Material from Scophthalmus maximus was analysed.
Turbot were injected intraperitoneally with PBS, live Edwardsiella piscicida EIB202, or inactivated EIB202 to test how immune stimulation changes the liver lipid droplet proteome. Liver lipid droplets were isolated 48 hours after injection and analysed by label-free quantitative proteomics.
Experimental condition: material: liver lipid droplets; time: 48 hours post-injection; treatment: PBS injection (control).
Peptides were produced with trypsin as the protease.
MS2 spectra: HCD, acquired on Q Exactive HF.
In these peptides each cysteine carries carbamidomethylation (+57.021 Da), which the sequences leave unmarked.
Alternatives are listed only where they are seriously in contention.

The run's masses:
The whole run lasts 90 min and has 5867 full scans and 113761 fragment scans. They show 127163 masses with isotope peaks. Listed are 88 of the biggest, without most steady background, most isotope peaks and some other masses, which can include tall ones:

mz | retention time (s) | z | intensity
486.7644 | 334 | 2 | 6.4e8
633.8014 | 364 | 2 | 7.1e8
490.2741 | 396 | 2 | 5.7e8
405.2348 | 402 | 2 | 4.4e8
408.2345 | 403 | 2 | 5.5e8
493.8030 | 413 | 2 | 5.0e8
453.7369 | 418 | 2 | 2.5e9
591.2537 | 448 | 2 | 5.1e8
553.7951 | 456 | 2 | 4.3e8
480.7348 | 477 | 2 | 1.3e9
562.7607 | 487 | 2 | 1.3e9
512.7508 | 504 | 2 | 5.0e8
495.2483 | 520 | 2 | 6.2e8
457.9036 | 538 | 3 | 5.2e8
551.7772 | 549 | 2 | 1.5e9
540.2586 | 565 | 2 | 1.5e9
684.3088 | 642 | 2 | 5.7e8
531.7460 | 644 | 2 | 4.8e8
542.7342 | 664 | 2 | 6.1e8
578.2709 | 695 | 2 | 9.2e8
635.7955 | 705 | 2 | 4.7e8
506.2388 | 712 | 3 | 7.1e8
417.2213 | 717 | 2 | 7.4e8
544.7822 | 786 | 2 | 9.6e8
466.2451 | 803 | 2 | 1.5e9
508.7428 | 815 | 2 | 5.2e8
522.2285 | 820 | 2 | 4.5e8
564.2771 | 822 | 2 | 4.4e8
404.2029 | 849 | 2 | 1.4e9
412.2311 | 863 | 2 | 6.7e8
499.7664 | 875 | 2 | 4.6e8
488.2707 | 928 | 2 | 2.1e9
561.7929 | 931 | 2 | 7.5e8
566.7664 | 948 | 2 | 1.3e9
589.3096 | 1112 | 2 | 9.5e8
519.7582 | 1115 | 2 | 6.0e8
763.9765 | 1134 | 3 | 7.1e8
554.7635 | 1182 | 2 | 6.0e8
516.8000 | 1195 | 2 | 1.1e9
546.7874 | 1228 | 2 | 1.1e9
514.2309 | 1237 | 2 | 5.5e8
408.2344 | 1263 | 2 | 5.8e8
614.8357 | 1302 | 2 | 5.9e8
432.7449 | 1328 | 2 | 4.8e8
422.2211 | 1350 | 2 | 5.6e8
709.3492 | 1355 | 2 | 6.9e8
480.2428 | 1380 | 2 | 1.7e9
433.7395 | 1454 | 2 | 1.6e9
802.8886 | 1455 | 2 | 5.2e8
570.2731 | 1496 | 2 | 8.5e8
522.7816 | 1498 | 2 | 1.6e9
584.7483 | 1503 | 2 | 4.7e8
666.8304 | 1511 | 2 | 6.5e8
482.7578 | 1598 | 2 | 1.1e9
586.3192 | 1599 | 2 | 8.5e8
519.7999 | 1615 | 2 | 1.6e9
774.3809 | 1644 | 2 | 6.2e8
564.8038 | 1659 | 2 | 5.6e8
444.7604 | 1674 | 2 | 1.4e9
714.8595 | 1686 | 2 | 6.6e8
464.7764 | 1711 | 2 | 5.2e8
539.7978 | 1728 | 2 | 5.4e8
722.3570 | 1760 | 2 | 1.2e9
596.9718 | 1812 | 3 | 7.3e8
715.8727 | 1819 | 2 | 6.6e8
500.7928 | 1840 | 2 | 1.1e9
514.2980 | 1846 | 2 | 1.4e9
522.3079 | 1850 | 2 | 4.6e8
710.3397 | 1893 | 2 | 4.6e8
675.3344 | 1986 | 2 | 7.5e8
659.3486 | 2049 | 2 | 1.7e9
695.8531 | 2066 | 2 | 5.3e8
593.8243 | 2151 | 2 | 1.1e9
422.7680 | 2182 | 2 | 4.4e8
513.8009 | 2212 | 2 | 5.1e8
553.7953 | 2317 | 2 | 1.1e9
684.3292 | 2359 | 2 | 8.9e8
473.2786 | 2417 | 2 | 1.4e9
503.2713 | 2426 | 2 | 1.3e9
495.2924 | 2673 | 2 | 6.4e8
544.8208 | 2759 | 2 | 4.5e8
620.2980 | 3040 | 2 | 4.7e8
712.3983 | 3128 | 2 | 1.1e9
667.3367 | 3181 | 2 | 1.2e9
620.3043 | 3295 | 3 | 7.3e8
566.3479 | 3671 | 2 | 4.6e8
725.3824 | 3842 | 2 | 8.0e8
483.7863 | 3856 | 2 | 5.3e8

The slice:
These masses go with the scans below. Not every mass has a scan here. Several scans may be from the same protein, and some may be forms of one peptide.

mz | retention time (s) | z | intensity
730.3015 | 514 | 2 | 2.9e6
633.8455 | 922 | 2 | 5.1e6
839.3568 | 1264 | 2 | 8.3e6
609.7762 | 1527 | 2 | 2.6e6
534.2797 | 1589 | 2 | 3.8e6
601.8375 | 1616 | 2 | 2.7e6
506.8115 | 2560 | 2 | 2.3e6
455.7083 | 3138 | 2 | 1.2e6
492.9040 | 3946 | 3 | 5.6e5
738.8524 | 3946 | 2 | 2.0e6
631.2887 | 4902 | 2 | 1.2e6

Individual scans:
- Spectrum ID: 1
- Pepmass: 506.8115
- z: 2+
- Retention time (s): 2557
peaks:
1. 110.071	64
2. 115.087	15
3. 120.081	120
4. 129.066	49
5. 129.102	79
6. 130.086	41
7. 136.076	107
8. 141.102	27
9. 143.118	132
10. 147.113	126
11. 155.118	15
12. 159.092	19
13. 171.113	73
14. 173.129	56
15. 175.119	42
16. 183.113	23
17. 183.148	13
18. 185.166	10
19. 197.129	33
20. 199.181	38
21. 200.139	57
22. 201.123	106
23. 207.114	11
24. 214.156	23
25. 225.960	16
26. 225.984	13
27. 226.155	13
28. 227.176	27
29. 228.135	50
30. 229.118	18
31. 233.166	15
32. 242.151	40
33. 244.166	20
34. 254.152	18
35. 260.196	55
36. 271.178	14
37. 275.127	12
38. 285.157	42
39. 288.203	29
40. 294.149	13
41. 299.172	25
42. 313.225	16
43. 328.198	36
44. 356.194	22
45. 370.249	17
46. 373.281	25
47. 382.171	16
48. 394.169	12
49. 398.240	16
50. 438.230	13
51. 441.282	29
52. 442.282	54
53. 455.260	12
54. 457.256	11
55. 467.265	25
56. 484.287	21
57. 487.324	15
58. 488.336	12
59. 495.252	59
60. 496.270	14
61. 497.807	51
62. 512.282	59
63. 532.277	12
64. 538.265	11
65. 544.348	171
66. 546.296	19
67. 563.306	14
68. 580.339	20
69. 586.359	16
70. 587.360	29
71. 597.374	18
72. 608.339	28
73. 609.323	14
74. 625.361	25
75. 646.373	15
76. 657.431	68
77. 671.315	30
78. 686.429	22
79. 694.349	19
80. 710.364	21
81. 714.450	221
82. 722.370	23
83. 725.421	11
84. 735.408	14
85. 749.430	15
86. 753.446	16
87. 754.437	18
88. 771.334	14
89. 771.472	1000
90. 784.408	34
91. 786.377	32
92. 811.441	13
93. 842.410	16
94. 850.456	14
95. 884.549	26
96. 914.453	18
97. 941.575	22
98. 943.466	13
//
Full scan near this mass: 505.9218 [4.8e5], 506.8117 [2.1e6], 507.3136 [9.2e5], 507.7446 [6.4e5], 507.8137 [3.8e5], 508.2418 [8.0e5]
Best hit: AGIGGIGNIIK, firm
Source protein: Saccharopine dehydrogenase-like oxidoreductase (SMAX5B_012627, A0A2U9BDP2)
Annotation:
* 147.113 = y1+
* 260.196 = y2+
* 373.281 = y3+
* 487.324 = y4+
* 544.348 = y5+
* 657.431 = y6+
* 714.450 = y7+
* 771.472 = y8+
* 884.549 = y9+
* 941.575 = y10+
* 129.066 = b2+
* 242.151 = b3+
* 299.172 = b4+
* 356.194 = b5+
* 129.102 = y1-H2O+
* 130.086 = y1-NH3+
* 754.437 = y8-NH3+
* 735.408 = b9-H2O+
* 214.156 = a3+
* 271.178 = a4+
* 328.198 = a5+
* 497.807 = p-H2O++
* 143.118 = int. GI-CO
* 171.113 = int. GI
* 199.181 = int. II-CO
* 200.139 = int. NI-CO
* 227.176 = int. II
* 228.135 = int. NI
* 285.157 = int. IGN
* 398.240 = int. IGNI

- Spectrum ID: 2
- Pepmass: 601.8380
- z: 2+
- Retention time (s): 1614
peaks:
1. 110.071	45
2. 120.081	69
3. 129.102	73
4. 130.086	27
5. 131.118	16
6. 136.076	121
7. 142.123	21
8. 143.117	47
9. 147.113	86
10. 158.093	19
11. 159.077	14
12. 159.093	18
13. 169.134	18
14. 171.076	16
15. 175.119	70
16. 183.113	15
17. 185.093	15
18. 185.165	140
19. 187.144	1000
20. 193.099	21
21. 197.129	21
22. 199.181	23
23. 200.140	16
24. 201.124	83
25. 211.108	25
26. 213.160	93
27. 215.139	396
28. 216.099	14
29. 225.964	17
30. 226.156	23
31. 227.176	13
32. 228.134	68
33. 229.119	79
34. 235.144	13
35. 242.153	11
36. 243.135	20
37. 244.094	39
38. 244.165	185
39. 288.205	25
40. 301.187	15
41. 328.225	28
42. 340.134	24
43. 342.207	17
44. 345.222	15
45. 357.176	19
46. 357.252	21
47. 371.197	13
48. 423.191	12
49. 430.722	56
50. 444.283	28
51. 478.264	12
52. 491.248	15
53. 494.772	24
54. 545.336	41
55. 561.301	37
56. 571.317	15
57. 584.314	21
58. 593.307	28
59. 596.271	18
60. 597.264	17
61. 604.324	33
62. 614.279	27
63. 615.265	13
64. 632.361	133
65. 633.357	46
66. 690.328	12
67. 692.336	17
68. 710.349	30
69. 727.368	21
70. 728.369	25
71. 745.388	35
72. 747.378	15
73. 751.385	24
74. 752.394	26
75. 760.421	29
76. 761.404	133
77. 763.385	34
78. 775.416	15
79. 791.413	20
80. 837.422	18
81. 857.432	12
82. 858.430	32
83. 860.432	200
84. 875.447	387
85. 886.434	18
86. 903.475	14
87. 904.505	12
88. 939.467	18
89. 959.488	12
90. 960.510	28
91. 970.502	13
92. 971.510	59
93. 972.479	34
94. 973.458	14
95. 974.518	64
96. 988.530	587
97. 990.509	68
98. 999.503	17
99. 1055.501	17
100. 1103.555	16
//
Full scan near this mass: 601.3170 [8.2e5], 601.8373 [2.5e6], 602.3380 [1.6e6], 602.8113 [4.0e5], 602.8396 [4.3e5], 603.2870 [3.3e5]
Best hit: TILNESTSLPK, firm
Source protein: Saccharopine dehydrogenase-like oxidoreductase (SMAX5B_012627, A0A2U9BDP2)
Annotation:
* 147.113 = y1+
* 244.165 = y2+
* 357.252 = y3+
* 444.283 = y4+
* 545.336 = y5+
* 632.361 = y6+
* 761.404 = y7+
* 875.447 = y8+
* 988.530 = y9+
* 494.772 = y9++
* 215.139 = b2+
* 328.225 = b3+
* 571.317 = b5+
* 129.102 = y1-H2O+
* 130.086 = y1-NH3+
* 226.156 = y2-H2O+
* 857.432 = y8-H2O+
* 858.430 = y8-NH3+
* 971.510 = y9-NH3+
* 197.129 = b2-H2O+
* 187.144 = a2+
* 183.113 = int. SL-H2O
* 199.181 = int. IL-CO
* 200.140 = int. LN-CO
* 201.124 = int. SL
* 216.099 = int. NE-CO
* 227.176 = int. IL
* 228.134 = int. LN
* 244.094 = int. NE
* 357.176 = int. LNE

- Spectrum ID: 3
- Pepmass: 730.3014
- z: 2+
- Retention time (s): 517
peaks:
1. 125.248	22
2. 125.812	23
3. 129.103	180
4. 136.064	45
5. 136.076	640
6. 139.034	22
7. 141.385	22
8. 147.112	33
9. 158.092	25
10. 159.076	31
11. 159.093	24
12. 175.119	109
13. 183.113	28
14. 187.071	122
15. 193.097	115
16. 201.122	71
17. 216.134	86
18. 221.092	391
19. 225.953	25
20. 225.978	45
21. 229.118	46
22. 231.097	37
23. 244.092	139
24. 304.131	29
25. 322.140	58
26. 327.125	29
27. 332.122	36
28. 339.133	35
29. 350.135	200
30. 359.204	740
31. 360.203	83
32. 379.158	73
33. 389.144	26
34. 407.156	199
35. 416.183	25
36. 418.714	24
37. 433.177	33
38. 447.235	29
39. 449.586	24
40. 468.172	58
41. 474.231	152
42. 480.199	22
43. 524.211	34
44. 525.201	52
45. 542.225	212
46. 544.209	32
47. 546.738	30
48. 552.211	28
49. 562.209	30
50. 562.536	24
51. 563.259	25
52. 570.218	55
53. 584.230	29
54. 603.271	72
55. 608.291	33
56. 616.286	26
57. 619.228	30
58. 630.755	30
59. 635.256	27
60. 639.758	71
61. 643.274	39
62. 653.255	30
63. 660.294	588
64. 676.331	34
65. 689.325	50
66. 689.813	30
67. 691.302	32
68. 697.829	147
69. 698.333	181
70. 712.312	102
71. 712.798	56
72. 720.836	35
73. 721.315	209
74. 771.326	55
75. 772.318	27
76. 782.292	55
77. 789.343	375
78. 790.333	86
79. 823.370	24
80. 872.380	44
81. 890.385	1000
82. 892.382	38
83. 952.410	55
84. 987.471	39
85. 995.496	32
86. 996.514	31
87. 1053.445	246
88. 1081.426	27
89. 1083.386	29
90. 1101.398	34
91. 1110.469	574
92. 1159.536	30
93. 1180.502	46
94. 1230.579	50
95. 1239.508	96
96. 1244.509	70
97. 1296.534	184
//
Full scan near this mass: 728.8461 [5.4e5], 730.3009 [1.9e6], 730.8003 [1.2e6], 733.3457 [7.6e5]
Best hit: YGEGYTEGEDPSR, firm
Source protein: Saccharopine dehydrogenase-like oxidoreductase (SMAX5B_012627, A0A2U9BDP2)
Annotation:
* 175.119 = y1+
* 359.204 = y3+
* 474.231 = y4+
* 603.271 = y5+
* 660.294 = y6+
* 789.343 = y7+
* 890.385 = y8+
* 1053.445 = y9+
* 1110.469 = y10+
* 1239.508 = y11+
* 1296.534 = y12+
* 221.092 = b2+
* 350.135 = b3+
* 407.156 = b4+
* 570.218 = b5+
* 1101.398 = b10+
* 158.092 = y1-NH3+
* 643.274 = y6-NH3+
* 771.326 = y7-H2O+
* 772.318 = y7-NH3+
* 872.380 = y8-H2O+
* 546.738 = y10-H2O++
* 639.758 = y12-H2O++
* 332.122 = b3-H2O+
* 389.144 = b4-H2O+
* 552.211 = b5-H2O+
* 653.255 = b6-H2O+
* 782.292 = b7-H2O+
* 1083.386 = b10-H2O+
* 193.097 = a2+
* 322.140 = a3+
* 379.158 = a4+
* 542.225 = a5+
* 159.076 = int. GE-CO
* 187.071 = int. GE
* 231.097 = int. TE
* 244.092 = int. GEG
* 136.076 = Imm-Y

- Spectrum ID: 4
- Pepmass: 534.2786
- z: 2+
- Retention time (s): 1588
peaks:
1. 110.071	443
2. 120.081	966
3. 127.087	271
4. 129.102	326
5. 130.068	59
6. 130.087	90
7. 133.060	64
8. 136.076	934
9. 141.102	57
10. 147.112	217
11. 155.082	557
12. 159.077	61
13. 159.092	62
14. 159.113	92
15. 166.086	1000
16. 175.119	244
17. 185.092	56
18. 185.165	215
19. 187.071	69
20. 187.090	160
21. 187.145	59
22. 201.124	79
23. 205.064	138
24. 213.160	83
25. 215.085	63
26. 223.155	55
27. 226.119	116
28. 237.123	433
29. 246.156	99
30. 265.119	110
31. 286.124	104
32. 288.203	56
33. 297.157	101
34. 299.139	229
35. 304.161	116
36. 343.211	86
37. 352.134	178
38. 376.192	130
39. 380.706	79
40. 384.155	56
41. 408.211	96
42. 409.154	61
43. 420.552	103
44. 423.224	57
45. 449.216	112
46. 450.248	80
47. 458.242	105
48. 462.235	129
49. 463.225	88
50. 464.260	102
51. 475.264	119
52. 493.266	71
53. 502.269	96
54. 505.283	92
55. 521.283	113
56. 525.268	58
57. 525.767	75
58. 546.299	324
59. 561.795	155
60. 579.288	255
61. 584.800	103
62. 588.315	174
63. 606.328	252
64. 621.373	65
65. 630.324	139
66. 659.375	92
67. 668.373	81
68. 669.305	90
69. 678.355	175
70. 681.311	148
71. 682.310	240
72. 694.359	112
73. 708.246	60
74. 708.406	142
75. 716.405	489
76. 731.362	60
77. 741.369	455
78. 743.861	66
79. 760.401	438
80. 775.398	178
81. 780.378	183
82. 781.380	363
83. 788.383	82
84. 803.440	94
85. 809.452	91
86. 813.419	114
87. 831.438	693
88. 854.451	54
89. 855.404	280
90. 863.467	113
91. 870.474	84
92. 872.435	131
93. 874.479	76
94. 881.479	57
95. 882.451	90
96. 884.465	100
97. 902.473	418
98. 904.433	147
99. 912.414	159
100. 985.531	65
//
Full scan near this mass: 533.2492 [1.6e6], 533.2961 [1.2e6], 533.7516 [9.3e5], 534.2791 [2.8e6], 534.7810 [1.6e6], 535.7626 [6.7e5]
Best hit: KGGVYTPGAAF, firm
Source protein: Saccharopine dehydrogenase-like oxidoreductase (SMAX5B_012627, A0A2U9BDP2)
Annotation:
* 166.086 = y1+
* 237.123 = y2+
* 462.235 = y5+
* 882.451 = y9+
* 505.283 = b5+
* 606.328 = b6+
* 760.401 = b8+
* 380.706 = b8++
* 831.438 = b9+
* 902.473 = b10+
* 226.119 = b3-NH3+
* 588.315 = b6-H2O+
* 813.419 = b9-H2O+
* 884.465 = b10-H2O+
* 803.440 = a9+
* 874.479 = a10+
* 525.268 = p-H2O++
* 525.767 = p-NH3++
* 297.157 = int. PGAA
* 120.081 = Imm-F
* 136.076 = Imm-Y

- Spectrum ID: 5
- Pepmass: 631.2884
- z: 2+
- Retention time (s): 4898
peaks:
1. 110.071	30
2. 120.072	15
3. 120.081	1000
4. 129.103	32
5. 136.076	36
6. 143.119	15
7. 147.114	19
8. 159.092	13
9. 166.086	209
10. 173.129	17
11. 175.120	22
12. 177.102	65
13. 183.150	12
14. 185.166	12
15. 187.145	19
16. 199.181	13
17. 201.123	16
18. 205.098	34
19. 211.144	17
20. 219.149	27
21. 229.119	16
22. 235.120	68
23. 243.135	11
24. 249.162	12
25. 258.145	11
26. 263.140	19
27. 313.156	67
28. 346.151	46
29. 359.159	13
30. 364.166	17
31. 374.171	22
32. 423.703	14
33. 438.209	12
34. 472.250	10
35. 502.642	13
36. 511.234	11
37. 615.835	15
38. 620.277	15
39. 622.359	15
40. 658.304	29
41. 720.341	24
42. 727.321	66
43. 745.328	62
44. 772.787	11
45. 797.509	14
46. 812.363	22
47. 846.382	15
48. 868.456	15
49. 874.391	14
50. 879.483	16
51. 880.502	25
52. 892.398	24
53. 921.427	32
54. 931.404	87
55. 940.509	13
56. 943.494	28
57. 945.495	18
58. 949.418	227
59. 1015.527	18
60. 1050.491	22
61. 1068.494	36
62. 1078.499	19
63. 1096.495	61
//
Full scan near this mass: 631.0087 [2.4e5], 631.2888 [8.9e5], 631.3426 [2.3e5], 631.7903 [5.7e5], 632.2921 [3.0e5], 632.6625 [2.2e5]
Best hit: HPEFFSFGFF, firm
Source protein: Saccharopine dehydrogenase-like oxidoreductase (SMAX5B_012627, A0A2U9BDP2)
Annotation:
* 166.086 = y1+
* 313.156 = y2+
* 235.120 = b2+
* 364.166 = b3+
* 511.234 = b4+
* 658.304 = b5+
* 745.328 = b6+
* 892.398 = b7+
* 949.418 = b8+
* 1096.495 = b9+
* 346.151 = b3-H2O+
* 727.321 = b6-H2O+
* 874.391 = b7-H2O+
* 931.404 = b8-H2O+
* 1078.499 = b9-H2O+
* 921.427 = a8+
* 1068.494 = a9+
* 177.102 = int. FG-CO
* 205.098 = int. FG
* 374.171 = int. PEF
* 110.071 = Imm-H
* 120.081 = Imm-F

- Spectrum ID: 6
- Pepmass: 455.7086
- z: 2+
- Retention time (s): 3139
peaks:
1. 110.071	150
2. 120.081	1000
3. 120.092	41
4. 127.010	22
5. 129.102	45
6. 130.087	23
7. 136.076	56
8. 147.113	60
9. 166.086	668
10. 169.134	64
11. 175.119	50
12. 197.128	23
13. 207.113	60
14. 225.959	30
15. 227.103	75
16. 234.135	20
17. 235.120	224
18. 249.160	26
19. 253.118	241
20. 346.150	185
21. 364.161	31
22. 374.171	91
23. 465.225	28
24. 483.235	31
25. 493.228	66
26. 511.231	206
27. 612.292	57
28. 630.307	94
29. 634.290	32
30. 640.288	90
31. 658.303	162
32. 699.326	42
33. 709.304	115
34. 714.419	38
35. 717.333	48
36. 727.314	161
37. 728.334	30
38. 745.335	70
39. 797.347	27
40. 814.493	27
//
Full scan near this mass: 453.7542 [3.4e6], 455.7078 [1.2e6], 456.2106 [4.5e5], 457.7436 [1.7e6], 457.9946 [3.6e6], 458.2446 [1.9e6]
Compared with scan 5, the neutral mass is about 351.16 Da lighter. Shared peaks include scan 5's b2+, b3+, b4+, b5+, b6+ and y1+.
Best hit: HPEFFSF, good
Source protein: Saccharopine dehydrogenase-like oxidoreductase (SMAX5B_012627, A0A2U9BDP2)
Annotation:
* 166.086 = y1+
* 253.118 = y2+
* 235.120 = b2+
* 364.161 = b3+
* 511.231 = b4+
* 658.303 = b5+
* 745.335 = b6+
* 346.150 = b3-H2O+
* 493.228 = b4-H2O+
* 640.288 = b5-H2O+
* 727.314 = b6-H2O+
* 483.235 = a4+
* 630.307 = a5+
* 717.333 = a6+
* 227.103 = int. PE
* 374.171 = int. PEF
* 110.071 = Imm-H
* 120.081 = Imm-F

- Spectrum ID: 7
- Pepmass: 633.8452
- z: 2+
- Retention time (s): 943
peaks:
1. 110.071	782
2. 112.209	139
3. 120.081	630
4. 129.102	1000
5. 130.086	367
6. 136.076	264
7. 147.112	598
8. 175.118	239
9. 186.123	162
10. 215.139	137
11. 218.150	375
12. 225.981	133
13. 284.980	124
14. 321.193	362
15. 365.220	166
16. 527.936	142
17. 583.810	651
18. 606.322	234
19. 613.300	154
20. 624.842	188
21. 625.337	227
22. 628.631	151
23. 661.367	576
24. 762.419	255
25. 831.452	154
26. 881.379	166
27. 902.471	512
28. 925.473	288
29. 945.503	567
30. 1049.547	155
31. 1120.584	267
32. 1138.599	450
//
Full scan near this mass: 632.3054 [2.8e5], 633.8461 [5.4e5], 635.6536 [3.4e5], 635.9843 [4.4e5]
Relative to scan 4, this peptide measures about 199.13 Da heavier. Recurring here: scan 4's b6+, b9+ and b10+. Moved by the same mass: that scan's y1+ to 365.220 (y3+ here), y5+ to 661.367 (y7+ here).
Best hit: KGGVYTPGAAFAK, firm
Source protein: Saccharopine dehydrogenase-like oxidoreductase (SMAX5B_012627, A0A2U9BDP2)
Annotation:
* 147.112 = y1+
* 218.150 = y2+
* 365.220 = y3+
* 661.367 = y7+
* 762.419 = y8+
* 925.473 = y9+
* 1138.599 = y12+
* 186.123 = b2+
* 606.322 = b6+
* 831.452 = b9+
* 902.471 = b10+
* 1049.547 = b11+
* 1120.584 = b12+
* 129.102 = y1-H2O+
* 130.086 = y1-NH3+
* 624.842 = p-H2O++
* 625.337 = p-NH3++
* 120.081 = Imm-F
* 136.076 = Imm-Y

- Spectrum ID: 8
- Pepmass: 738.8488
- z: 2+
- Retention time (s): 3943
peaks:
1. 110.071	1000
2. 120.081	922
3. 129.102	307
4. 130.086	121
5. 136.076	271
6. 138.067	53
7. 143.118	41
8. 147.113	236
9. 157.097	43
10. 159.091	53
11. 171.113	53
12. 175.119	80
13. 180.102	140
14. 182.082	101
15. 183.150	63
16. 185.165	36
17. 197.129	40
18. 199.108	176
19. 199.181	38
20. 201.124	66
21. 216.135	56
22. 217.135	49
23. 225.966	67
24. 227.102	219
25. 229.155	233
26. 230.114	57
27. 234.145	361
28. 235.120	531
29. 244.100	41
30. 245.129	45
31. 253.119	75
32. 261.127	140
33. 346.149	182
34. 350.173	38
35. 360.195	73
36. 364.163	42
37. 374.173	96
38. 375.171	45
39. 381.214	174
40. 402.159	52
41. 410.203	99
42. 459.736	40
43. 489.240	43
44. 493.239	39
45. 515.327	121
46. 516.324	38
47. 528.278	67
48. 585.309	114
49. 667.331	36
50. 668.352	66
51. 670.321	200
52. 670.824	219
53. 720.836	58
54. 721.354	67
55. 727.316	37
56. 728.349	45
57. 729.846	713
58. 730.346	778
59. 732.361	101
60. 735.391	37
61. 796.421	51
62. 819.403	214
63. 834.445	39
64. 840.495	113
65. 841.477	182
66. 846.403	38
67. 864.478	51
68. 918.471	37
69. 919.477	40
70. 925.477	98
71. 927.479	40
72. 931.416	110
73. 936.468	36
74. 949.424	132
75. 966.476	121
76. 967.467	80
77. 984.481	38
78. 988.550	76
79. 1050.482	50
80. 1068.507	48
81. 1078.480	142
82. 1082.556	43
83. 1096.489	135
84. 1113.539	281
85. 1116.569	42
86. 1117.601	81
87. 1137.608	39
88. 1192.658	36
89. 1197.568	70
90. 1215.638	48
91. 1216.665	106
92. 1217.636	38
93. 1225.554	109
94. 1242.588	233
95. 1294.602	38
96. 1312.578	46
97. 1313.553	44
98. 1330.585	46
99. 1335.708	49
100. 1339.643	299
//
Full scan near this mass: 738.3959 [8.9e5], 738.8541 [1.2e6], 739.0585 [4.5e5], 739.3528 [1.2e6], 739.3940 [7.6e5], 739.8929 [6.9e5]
Against scan 5, this peptide measures about 215.12 Da heavier. Recurring here: scan 5's b2+, b3+, b8+ and b9+. Moved by the same mass: that scan's y1+ to 381.214 (y3+ here), y2+ to 528.278 (y4+ here).
Best hit: HPEFFSFGFFSK, firm
Source protein: Saccharopine dehydrogenase-like oxidoreductase (SMAX5B_012627, A0A2U9BDP2)
Annotation:
* 147.113 = y1+
* 234.145 = y2+
* 381.214 = y3+
* 528.278 = y4+
* 585.309 = y5+
* 732.361 = y6+
* 819.403 = y7+
* 410.203 = y7++
* 966.476 = y8+
* 1113.539 = y9+
* 1242.588 = y10+
* 1339.643 = y11+
* 670.321 = y11++
* 235.120 = b2+
* 364.163 = b3+
* 949.424 = b8+
* 1096.489 = b9+
* 1330.585 = b11+
* 129.102 = y1-H2O+
* 130.086 = y1-NH3+
* 216.135 = y2-H2O+
* 346.149 = b3-H2O+
* 727.316 = b6-H2O+
* 931.416 = b8-H2O+
* 1078.480 = b9-H2O+
* 1225.554 = b10-H2O+
* 1312.578 = b11-H2O+
* 729.846 = p-H2O++
* 730.346 = p-NH3++
* 199.108 = int. PE-CO
* 227.102 = int. PE
* 374.173 = int. PEF
* 110.071 = Imm-H
* 120.081 = Imm-F
* 670.824 = y11++ iso1

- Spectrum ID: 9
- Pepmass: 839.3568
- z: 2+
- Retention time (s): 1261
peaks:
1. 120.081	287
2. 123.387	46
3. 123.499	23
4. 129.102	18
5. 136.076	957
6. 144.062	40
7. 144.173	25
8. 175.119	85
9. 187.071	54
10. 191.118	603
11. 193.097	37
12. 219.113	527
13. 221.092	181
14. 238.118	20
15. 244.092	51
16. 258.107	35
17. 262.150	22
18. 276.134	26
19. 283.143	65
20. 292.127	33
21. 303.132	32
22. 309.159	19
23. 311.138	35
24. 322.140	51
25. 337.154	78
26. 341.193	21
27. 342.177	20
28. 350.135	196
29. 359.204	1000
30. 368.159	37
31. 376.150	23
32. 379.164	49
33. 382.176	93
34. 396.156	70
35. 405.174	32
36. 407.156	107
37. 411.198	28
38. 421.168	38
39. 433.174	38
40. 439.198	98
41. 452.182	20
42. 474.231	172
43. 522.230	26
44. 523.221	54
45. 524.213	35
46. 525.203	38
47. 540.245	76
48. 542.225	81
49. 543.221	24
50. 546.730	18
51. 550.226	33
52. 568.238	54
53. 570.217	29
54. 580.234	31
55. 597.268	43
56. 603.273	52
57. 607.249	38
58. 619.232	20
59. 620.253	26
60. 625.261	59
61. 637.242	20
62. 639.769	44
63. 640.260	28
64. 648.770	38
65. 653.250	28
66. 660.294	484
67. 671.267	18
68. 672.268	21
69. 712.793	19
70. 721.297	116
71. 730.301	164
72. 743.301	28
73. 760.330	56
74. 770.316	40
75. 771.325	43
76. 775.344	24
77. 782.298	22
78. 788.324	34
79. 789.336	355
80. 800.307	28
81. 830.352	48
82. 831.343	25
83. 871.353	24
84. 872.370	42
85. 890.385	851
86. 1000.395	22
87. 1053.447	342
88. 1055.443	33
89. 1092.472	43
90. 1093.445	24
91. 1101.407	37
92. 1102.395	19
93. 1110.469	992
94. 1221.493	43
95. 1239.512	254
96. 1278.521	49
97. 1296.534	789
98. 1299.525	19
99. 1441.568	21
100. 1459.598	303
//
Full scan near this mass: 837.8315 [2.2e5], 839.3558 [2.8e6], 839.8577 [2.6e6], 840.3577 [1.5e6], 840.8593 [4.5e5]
Relative to scan 3, this peptide measures about 218.11 Da heavier. Shared peaks include scan 3's y5+, y6+, y7+, y8+, y9+, y10+, y11+ and y12+. Shifted by that mass: scan 3's b2+ to 439.198 (b4+ here), b3+ to 568.238 (b5+ here), b4+ to 625.261 (b6+ here), b5+ to 788.324 (b7+ here).
Best hit: AFYGEGYTEGEDPSR, firm
Source protein: Saccharopine dehydrogenase-like oxidoreductase (SMAX5B_012627, A0A2U9BDP2)
Annotation:
* 175.119 = y1+
* 262.150 = y2+
* 359.204 = y3+
* 474.231 = y4+
* 603.273 = y5+
* 660.294 = y6+
* 789.336 = y7+
* 890.385 = y8+
* 1053.447 = y9+
* 1110.469 = y10+
* 1239.512 = y11+
* 1296.534 = y12+
* 648.770 = y12++
* 1459.598 = y13+
* 730.301 = y13++
* 219.113 = b2+
* 382.176 = b3+
* 439.198 = b4+
* 568.238 = b5+
* 625.261 = b6+
* 788.324 = b7+
* 341.193 = y3-H2O+
* 342.177 = y3-NH3+
* 771.325 = y7-H2O+
* 872.370 = y8-H2O+
* 1093.445 = y10-NH3+
* 546.730 = y10-H2O++
* 1221.493 = y11-H2O+
* 1278.521 = y12-H2O+
* 639.769 = y12-H2O++
* 640.260 = y12-NH3++
* 721.297 = y13-H2O++
* 550.226 = b5-H2O+
* 607.249 = b6-H2O+
* 770.316 = b7-H2O+
* 1000.395 = b9-H2O+
* 191.118 = a2+
* 540.245 = a5+
* 597.268 = a6+
* 760.330 = a7+
* 830.352 = p-H2O++
* 187.071 = int. GE
* 193.097 = int. YG-CO
* 221.092 = int. YG
* 244.092 = int. GEG
* 283.143 = int. FY-CO
* 311.138 = int. FY
* 322.140 = int. GYT
* 350.135 = int. YGE
* 368.159 = int. FYG
* 407.156 = int. YGEG
* 120.081 = Imm-F
* 136.076 = Imm-Y

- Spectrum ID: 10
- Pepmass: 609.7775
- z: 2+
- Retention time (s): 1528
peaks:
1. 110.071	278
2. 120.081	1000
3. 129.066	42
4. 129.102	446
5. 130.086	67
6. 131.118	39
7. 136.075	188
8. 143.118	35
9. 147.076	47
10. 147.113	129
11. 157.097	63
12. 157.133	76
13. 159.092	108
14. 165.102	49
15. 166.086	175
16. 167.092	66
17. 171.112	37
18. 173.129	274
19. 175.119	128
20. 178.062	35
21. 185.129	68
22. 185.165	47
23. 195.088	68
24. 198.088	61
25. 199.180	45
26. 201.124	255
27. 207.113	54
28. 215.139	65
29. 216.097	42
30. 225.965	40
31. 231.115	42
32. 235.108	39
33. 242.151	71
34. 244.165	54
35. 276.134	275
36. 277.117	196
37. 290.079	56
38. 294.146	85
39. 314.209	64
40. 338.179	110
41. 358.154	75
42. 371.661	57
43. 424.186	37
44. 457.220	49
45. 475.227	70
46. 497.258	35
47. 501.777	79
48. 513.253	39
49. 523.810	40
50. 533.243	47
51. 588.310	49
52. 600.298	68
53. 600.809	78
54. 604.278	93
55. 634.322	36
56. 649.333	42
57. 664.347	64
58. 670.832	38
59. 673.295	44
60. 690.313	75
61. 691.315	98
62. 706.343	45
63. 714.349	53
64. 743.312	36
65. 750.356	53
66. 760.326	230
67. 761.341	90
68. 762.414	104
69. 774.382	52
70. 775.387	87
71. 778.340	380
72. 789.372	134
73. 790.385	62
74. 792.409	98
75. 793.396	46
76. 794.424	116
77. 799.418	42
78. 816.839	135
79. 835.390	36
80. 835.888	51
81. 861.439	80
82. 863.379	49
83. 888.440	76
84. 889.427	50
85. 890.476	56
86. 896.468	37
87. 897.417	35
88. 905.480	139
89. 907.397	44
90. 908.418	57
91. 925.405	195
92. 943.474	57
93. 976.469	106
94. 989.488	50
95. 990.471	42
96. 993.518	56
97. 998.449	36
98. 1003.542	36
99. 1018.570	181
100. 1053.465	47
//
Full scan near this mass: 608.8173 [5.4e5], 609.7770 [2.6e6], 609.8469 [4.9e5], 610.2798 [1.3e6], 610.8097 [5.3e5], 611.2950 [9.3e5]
Best hit: KQM[Oxidation]EASSFQF, firm
Source protein: Saccharopine dehydrogenase-like oxidoreductase (SMAX5B_012627, A0A2U9BDP2)
Annotation:
* 166.086 = y1+
* 294.146 = y2+
* 533.243 = b4+
* 604.278 = b5+
* 691.315 = b6+
* 778.340 = b7+
* 925.405 = b8+
* 1053.465 = b9+
* 276.134 = y2-H2O+
* 277.117 = y2-NH3+
* 424.186 = y3-NH3+
* 673.295 = b6-H2O+
* 760.326 = b7-H2O+
* 907.397 = b8-H2O+
* 897.417 = a8+
* 120.081 = Imm-F

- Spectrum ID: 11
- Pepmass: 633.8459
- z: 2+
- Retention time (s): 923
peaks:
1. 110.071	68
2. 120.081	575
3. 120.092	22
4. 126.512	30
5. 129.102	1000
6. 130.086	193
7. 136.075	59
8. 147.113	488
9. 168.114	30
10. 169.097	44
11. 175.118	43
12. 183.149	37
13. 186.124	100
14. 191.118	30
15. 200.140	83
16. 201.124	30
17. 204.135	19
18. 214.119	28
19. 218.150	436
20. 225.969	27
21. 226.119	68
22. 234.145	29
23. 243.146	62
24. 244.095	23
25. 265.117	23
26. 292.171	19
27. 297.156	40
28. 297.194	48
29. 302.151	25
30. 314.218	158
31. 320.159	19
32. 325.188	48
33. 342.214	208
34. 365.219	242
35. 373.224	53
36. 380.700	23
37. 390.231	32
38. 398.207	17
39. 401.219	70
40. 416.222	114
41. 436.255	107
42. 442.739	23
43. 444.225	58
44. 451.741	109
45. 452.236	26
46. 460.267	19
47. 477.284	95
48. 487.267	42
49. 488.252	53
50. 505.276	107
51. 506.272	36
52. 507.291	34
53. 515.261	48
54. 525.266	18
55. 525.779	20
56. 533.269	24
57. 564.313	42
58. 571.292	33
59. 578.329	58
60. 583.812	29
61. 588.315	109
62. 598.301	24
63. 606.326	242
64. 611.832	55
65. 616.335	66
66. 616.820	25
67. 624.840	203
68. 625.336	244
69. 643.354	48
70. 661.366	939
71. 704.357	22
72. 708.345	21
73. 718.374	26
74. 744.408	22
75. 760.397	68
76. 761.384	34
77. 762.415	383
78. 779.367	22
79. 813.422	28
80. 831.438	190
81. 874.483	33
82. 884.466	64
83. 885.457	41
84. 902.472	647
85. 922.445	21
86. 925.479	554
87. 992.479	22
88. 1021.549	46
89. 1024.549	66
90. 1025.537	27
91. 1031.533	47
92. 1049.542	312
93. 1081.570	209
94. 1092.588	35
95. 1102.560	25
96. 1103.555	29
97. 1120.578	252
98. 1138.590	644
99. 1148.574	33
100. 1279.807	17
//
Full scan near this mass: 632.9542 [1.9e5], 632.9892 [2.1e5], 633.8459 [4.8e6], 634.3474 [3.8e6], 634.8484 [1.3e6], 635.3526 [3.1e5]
Same precursor as scan 7 and at about the same time. Shared peaks include scan 7's b12+, y1+, y2+, y3+, y7+, y8+, y9+ and y12+.
Best hit: KGGVYTPGAAFAK, firm
Source protein: Saccharopine dehydrogenase-like oxidoreductase (SMAX5B_012627, A0A2U9BDP2)
Annotation:
* 147.113 = y1+
* 218.150 = y2+
* 365.219 = y3+
* 436.255 = y4+
* 507.291 = y5+
* 564.313 = y6+
* 661.366 = y7+
* 762.415 = y8+
* 925.479 = y9+
* 1024.549 = y10+
* 1081.570 = y11+
* 1138.590 = y12+
* 186.124 = b2+
* 243.146 = b3+
* 342.214 = b4+
* 505.276 = b5+
* 606.326 = b6+
* 760.397 = b8+
* 380.700 = b8++
* 831.438 = b9+
* 416.222 = b9++
* 902.472 = b10+
* 451.741 = b10++
* 1049.542 = b11+
* 1120.578 = b12+
* 129.102 = y1-H2O+
* 130.086 = y1-NH3+
* 200.140 = y2-H2O+
* 201.124 = y2-NH3+
* 744.408 = y8-H2O+
* 168.114 = b2-H2O+
* 169.097 = b2-NH3+
* 226.119 = b3-NH3+
* 325.188 = b4-NH3+
* 487.267 = b5-H2O+
* 488.252 = b5-NH3+
* 588.315 = b6-H2O+
* 813.422 = b9-H2O+
* 884.466 = b10-H2O+
* 442.739 = b10-H2O++
* 1031.533 = b11-H2O+
* 1102.560 = b12-H2O+
* 1103.555 = b12-NH3+
* 314.218 = a4+
* 477.284 = a5+
* 578.329 = a6+
* 874.483 = a10+
* 1021.549 = a11+
* 1092.588 = a12+
* 624.840 = p-H2O++
* 625.336 = p-NH3++
* 214.119 = int. GGV
* 265.117 = int. YT
* 297.156 = int. PGAA
* 320.159 = int. GVY
* 444.225 = int. PGAAF
* 515.261 = int. PGAAFA
* 120.081 = Imm-F
* 136.075 = Imm-Y

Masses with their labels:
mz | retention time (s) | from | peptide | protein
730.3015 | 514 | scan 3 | YGEGYTEGEDPSR | Saccharopine dehydrogenase-like oxidoreductase (A0A2U9BDP2)
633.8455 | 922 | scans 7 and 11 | KGGVYTPGAAFAK | Saccharopine dehydrogenase-like oxidoreductase (A0A2U9BDP2)
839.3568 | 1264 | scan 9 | AFYGEGYTEGEDPSR | Saccharopine dehydrogenase-like oxidoreductase (A0A2U9BDP2)
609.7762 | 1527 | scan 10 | KQM[Oxidation]EASSFQF | Saccharopine dehydrogenase-like oxidoreductase (A0A2U9BDP2)
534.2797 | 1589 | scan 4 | KGGVYTPGAAF | Saccharopine dehydrogenase-like oxidoreductase (A0A2U9BDP2)
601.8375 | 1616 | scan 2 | TILNESTSLPK | Saccharopine dehydrogenase-like oxidoreductase (A0A2U9BDP2)
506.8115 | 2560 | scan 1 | AGIGGIGNIIK | Saccharopine dehydrogenase-like oxidoreductase (A0A2U9BDP2)
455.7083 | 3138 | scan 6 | HPEFFSF | Saccharopine dehydrogenase-like oxidoreductase (A0A2U9BDP2)
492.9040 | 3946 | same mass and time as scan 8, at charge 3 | HPEFFSFGFFSK | Saccharopine dehydrogenase-like oxidoreductase (A0A2U9BDP2)
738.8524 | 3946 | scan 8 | HPEFFSFGFFSK | Saccharopine dehydrogenase-like oxidoreductase (A0A2U9BDP2)
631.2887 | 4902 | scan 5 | HPEFFSFGFF | Saccharopine dehydrogenase-like oxidoreductase (A0A2U9BDP2)

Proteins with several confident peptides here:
- Scans 1, 2, 3, 4, 5, 6, 7, 8, 9, 10 and 11: 10 peptides of Saccharopine dehydrogenase-like oxidoreductase (SMAX5B_012627, A0A2U9BDP2). These scans cover residues 281-291, 315-326, 332-356 and 387-410 of its 427 residues.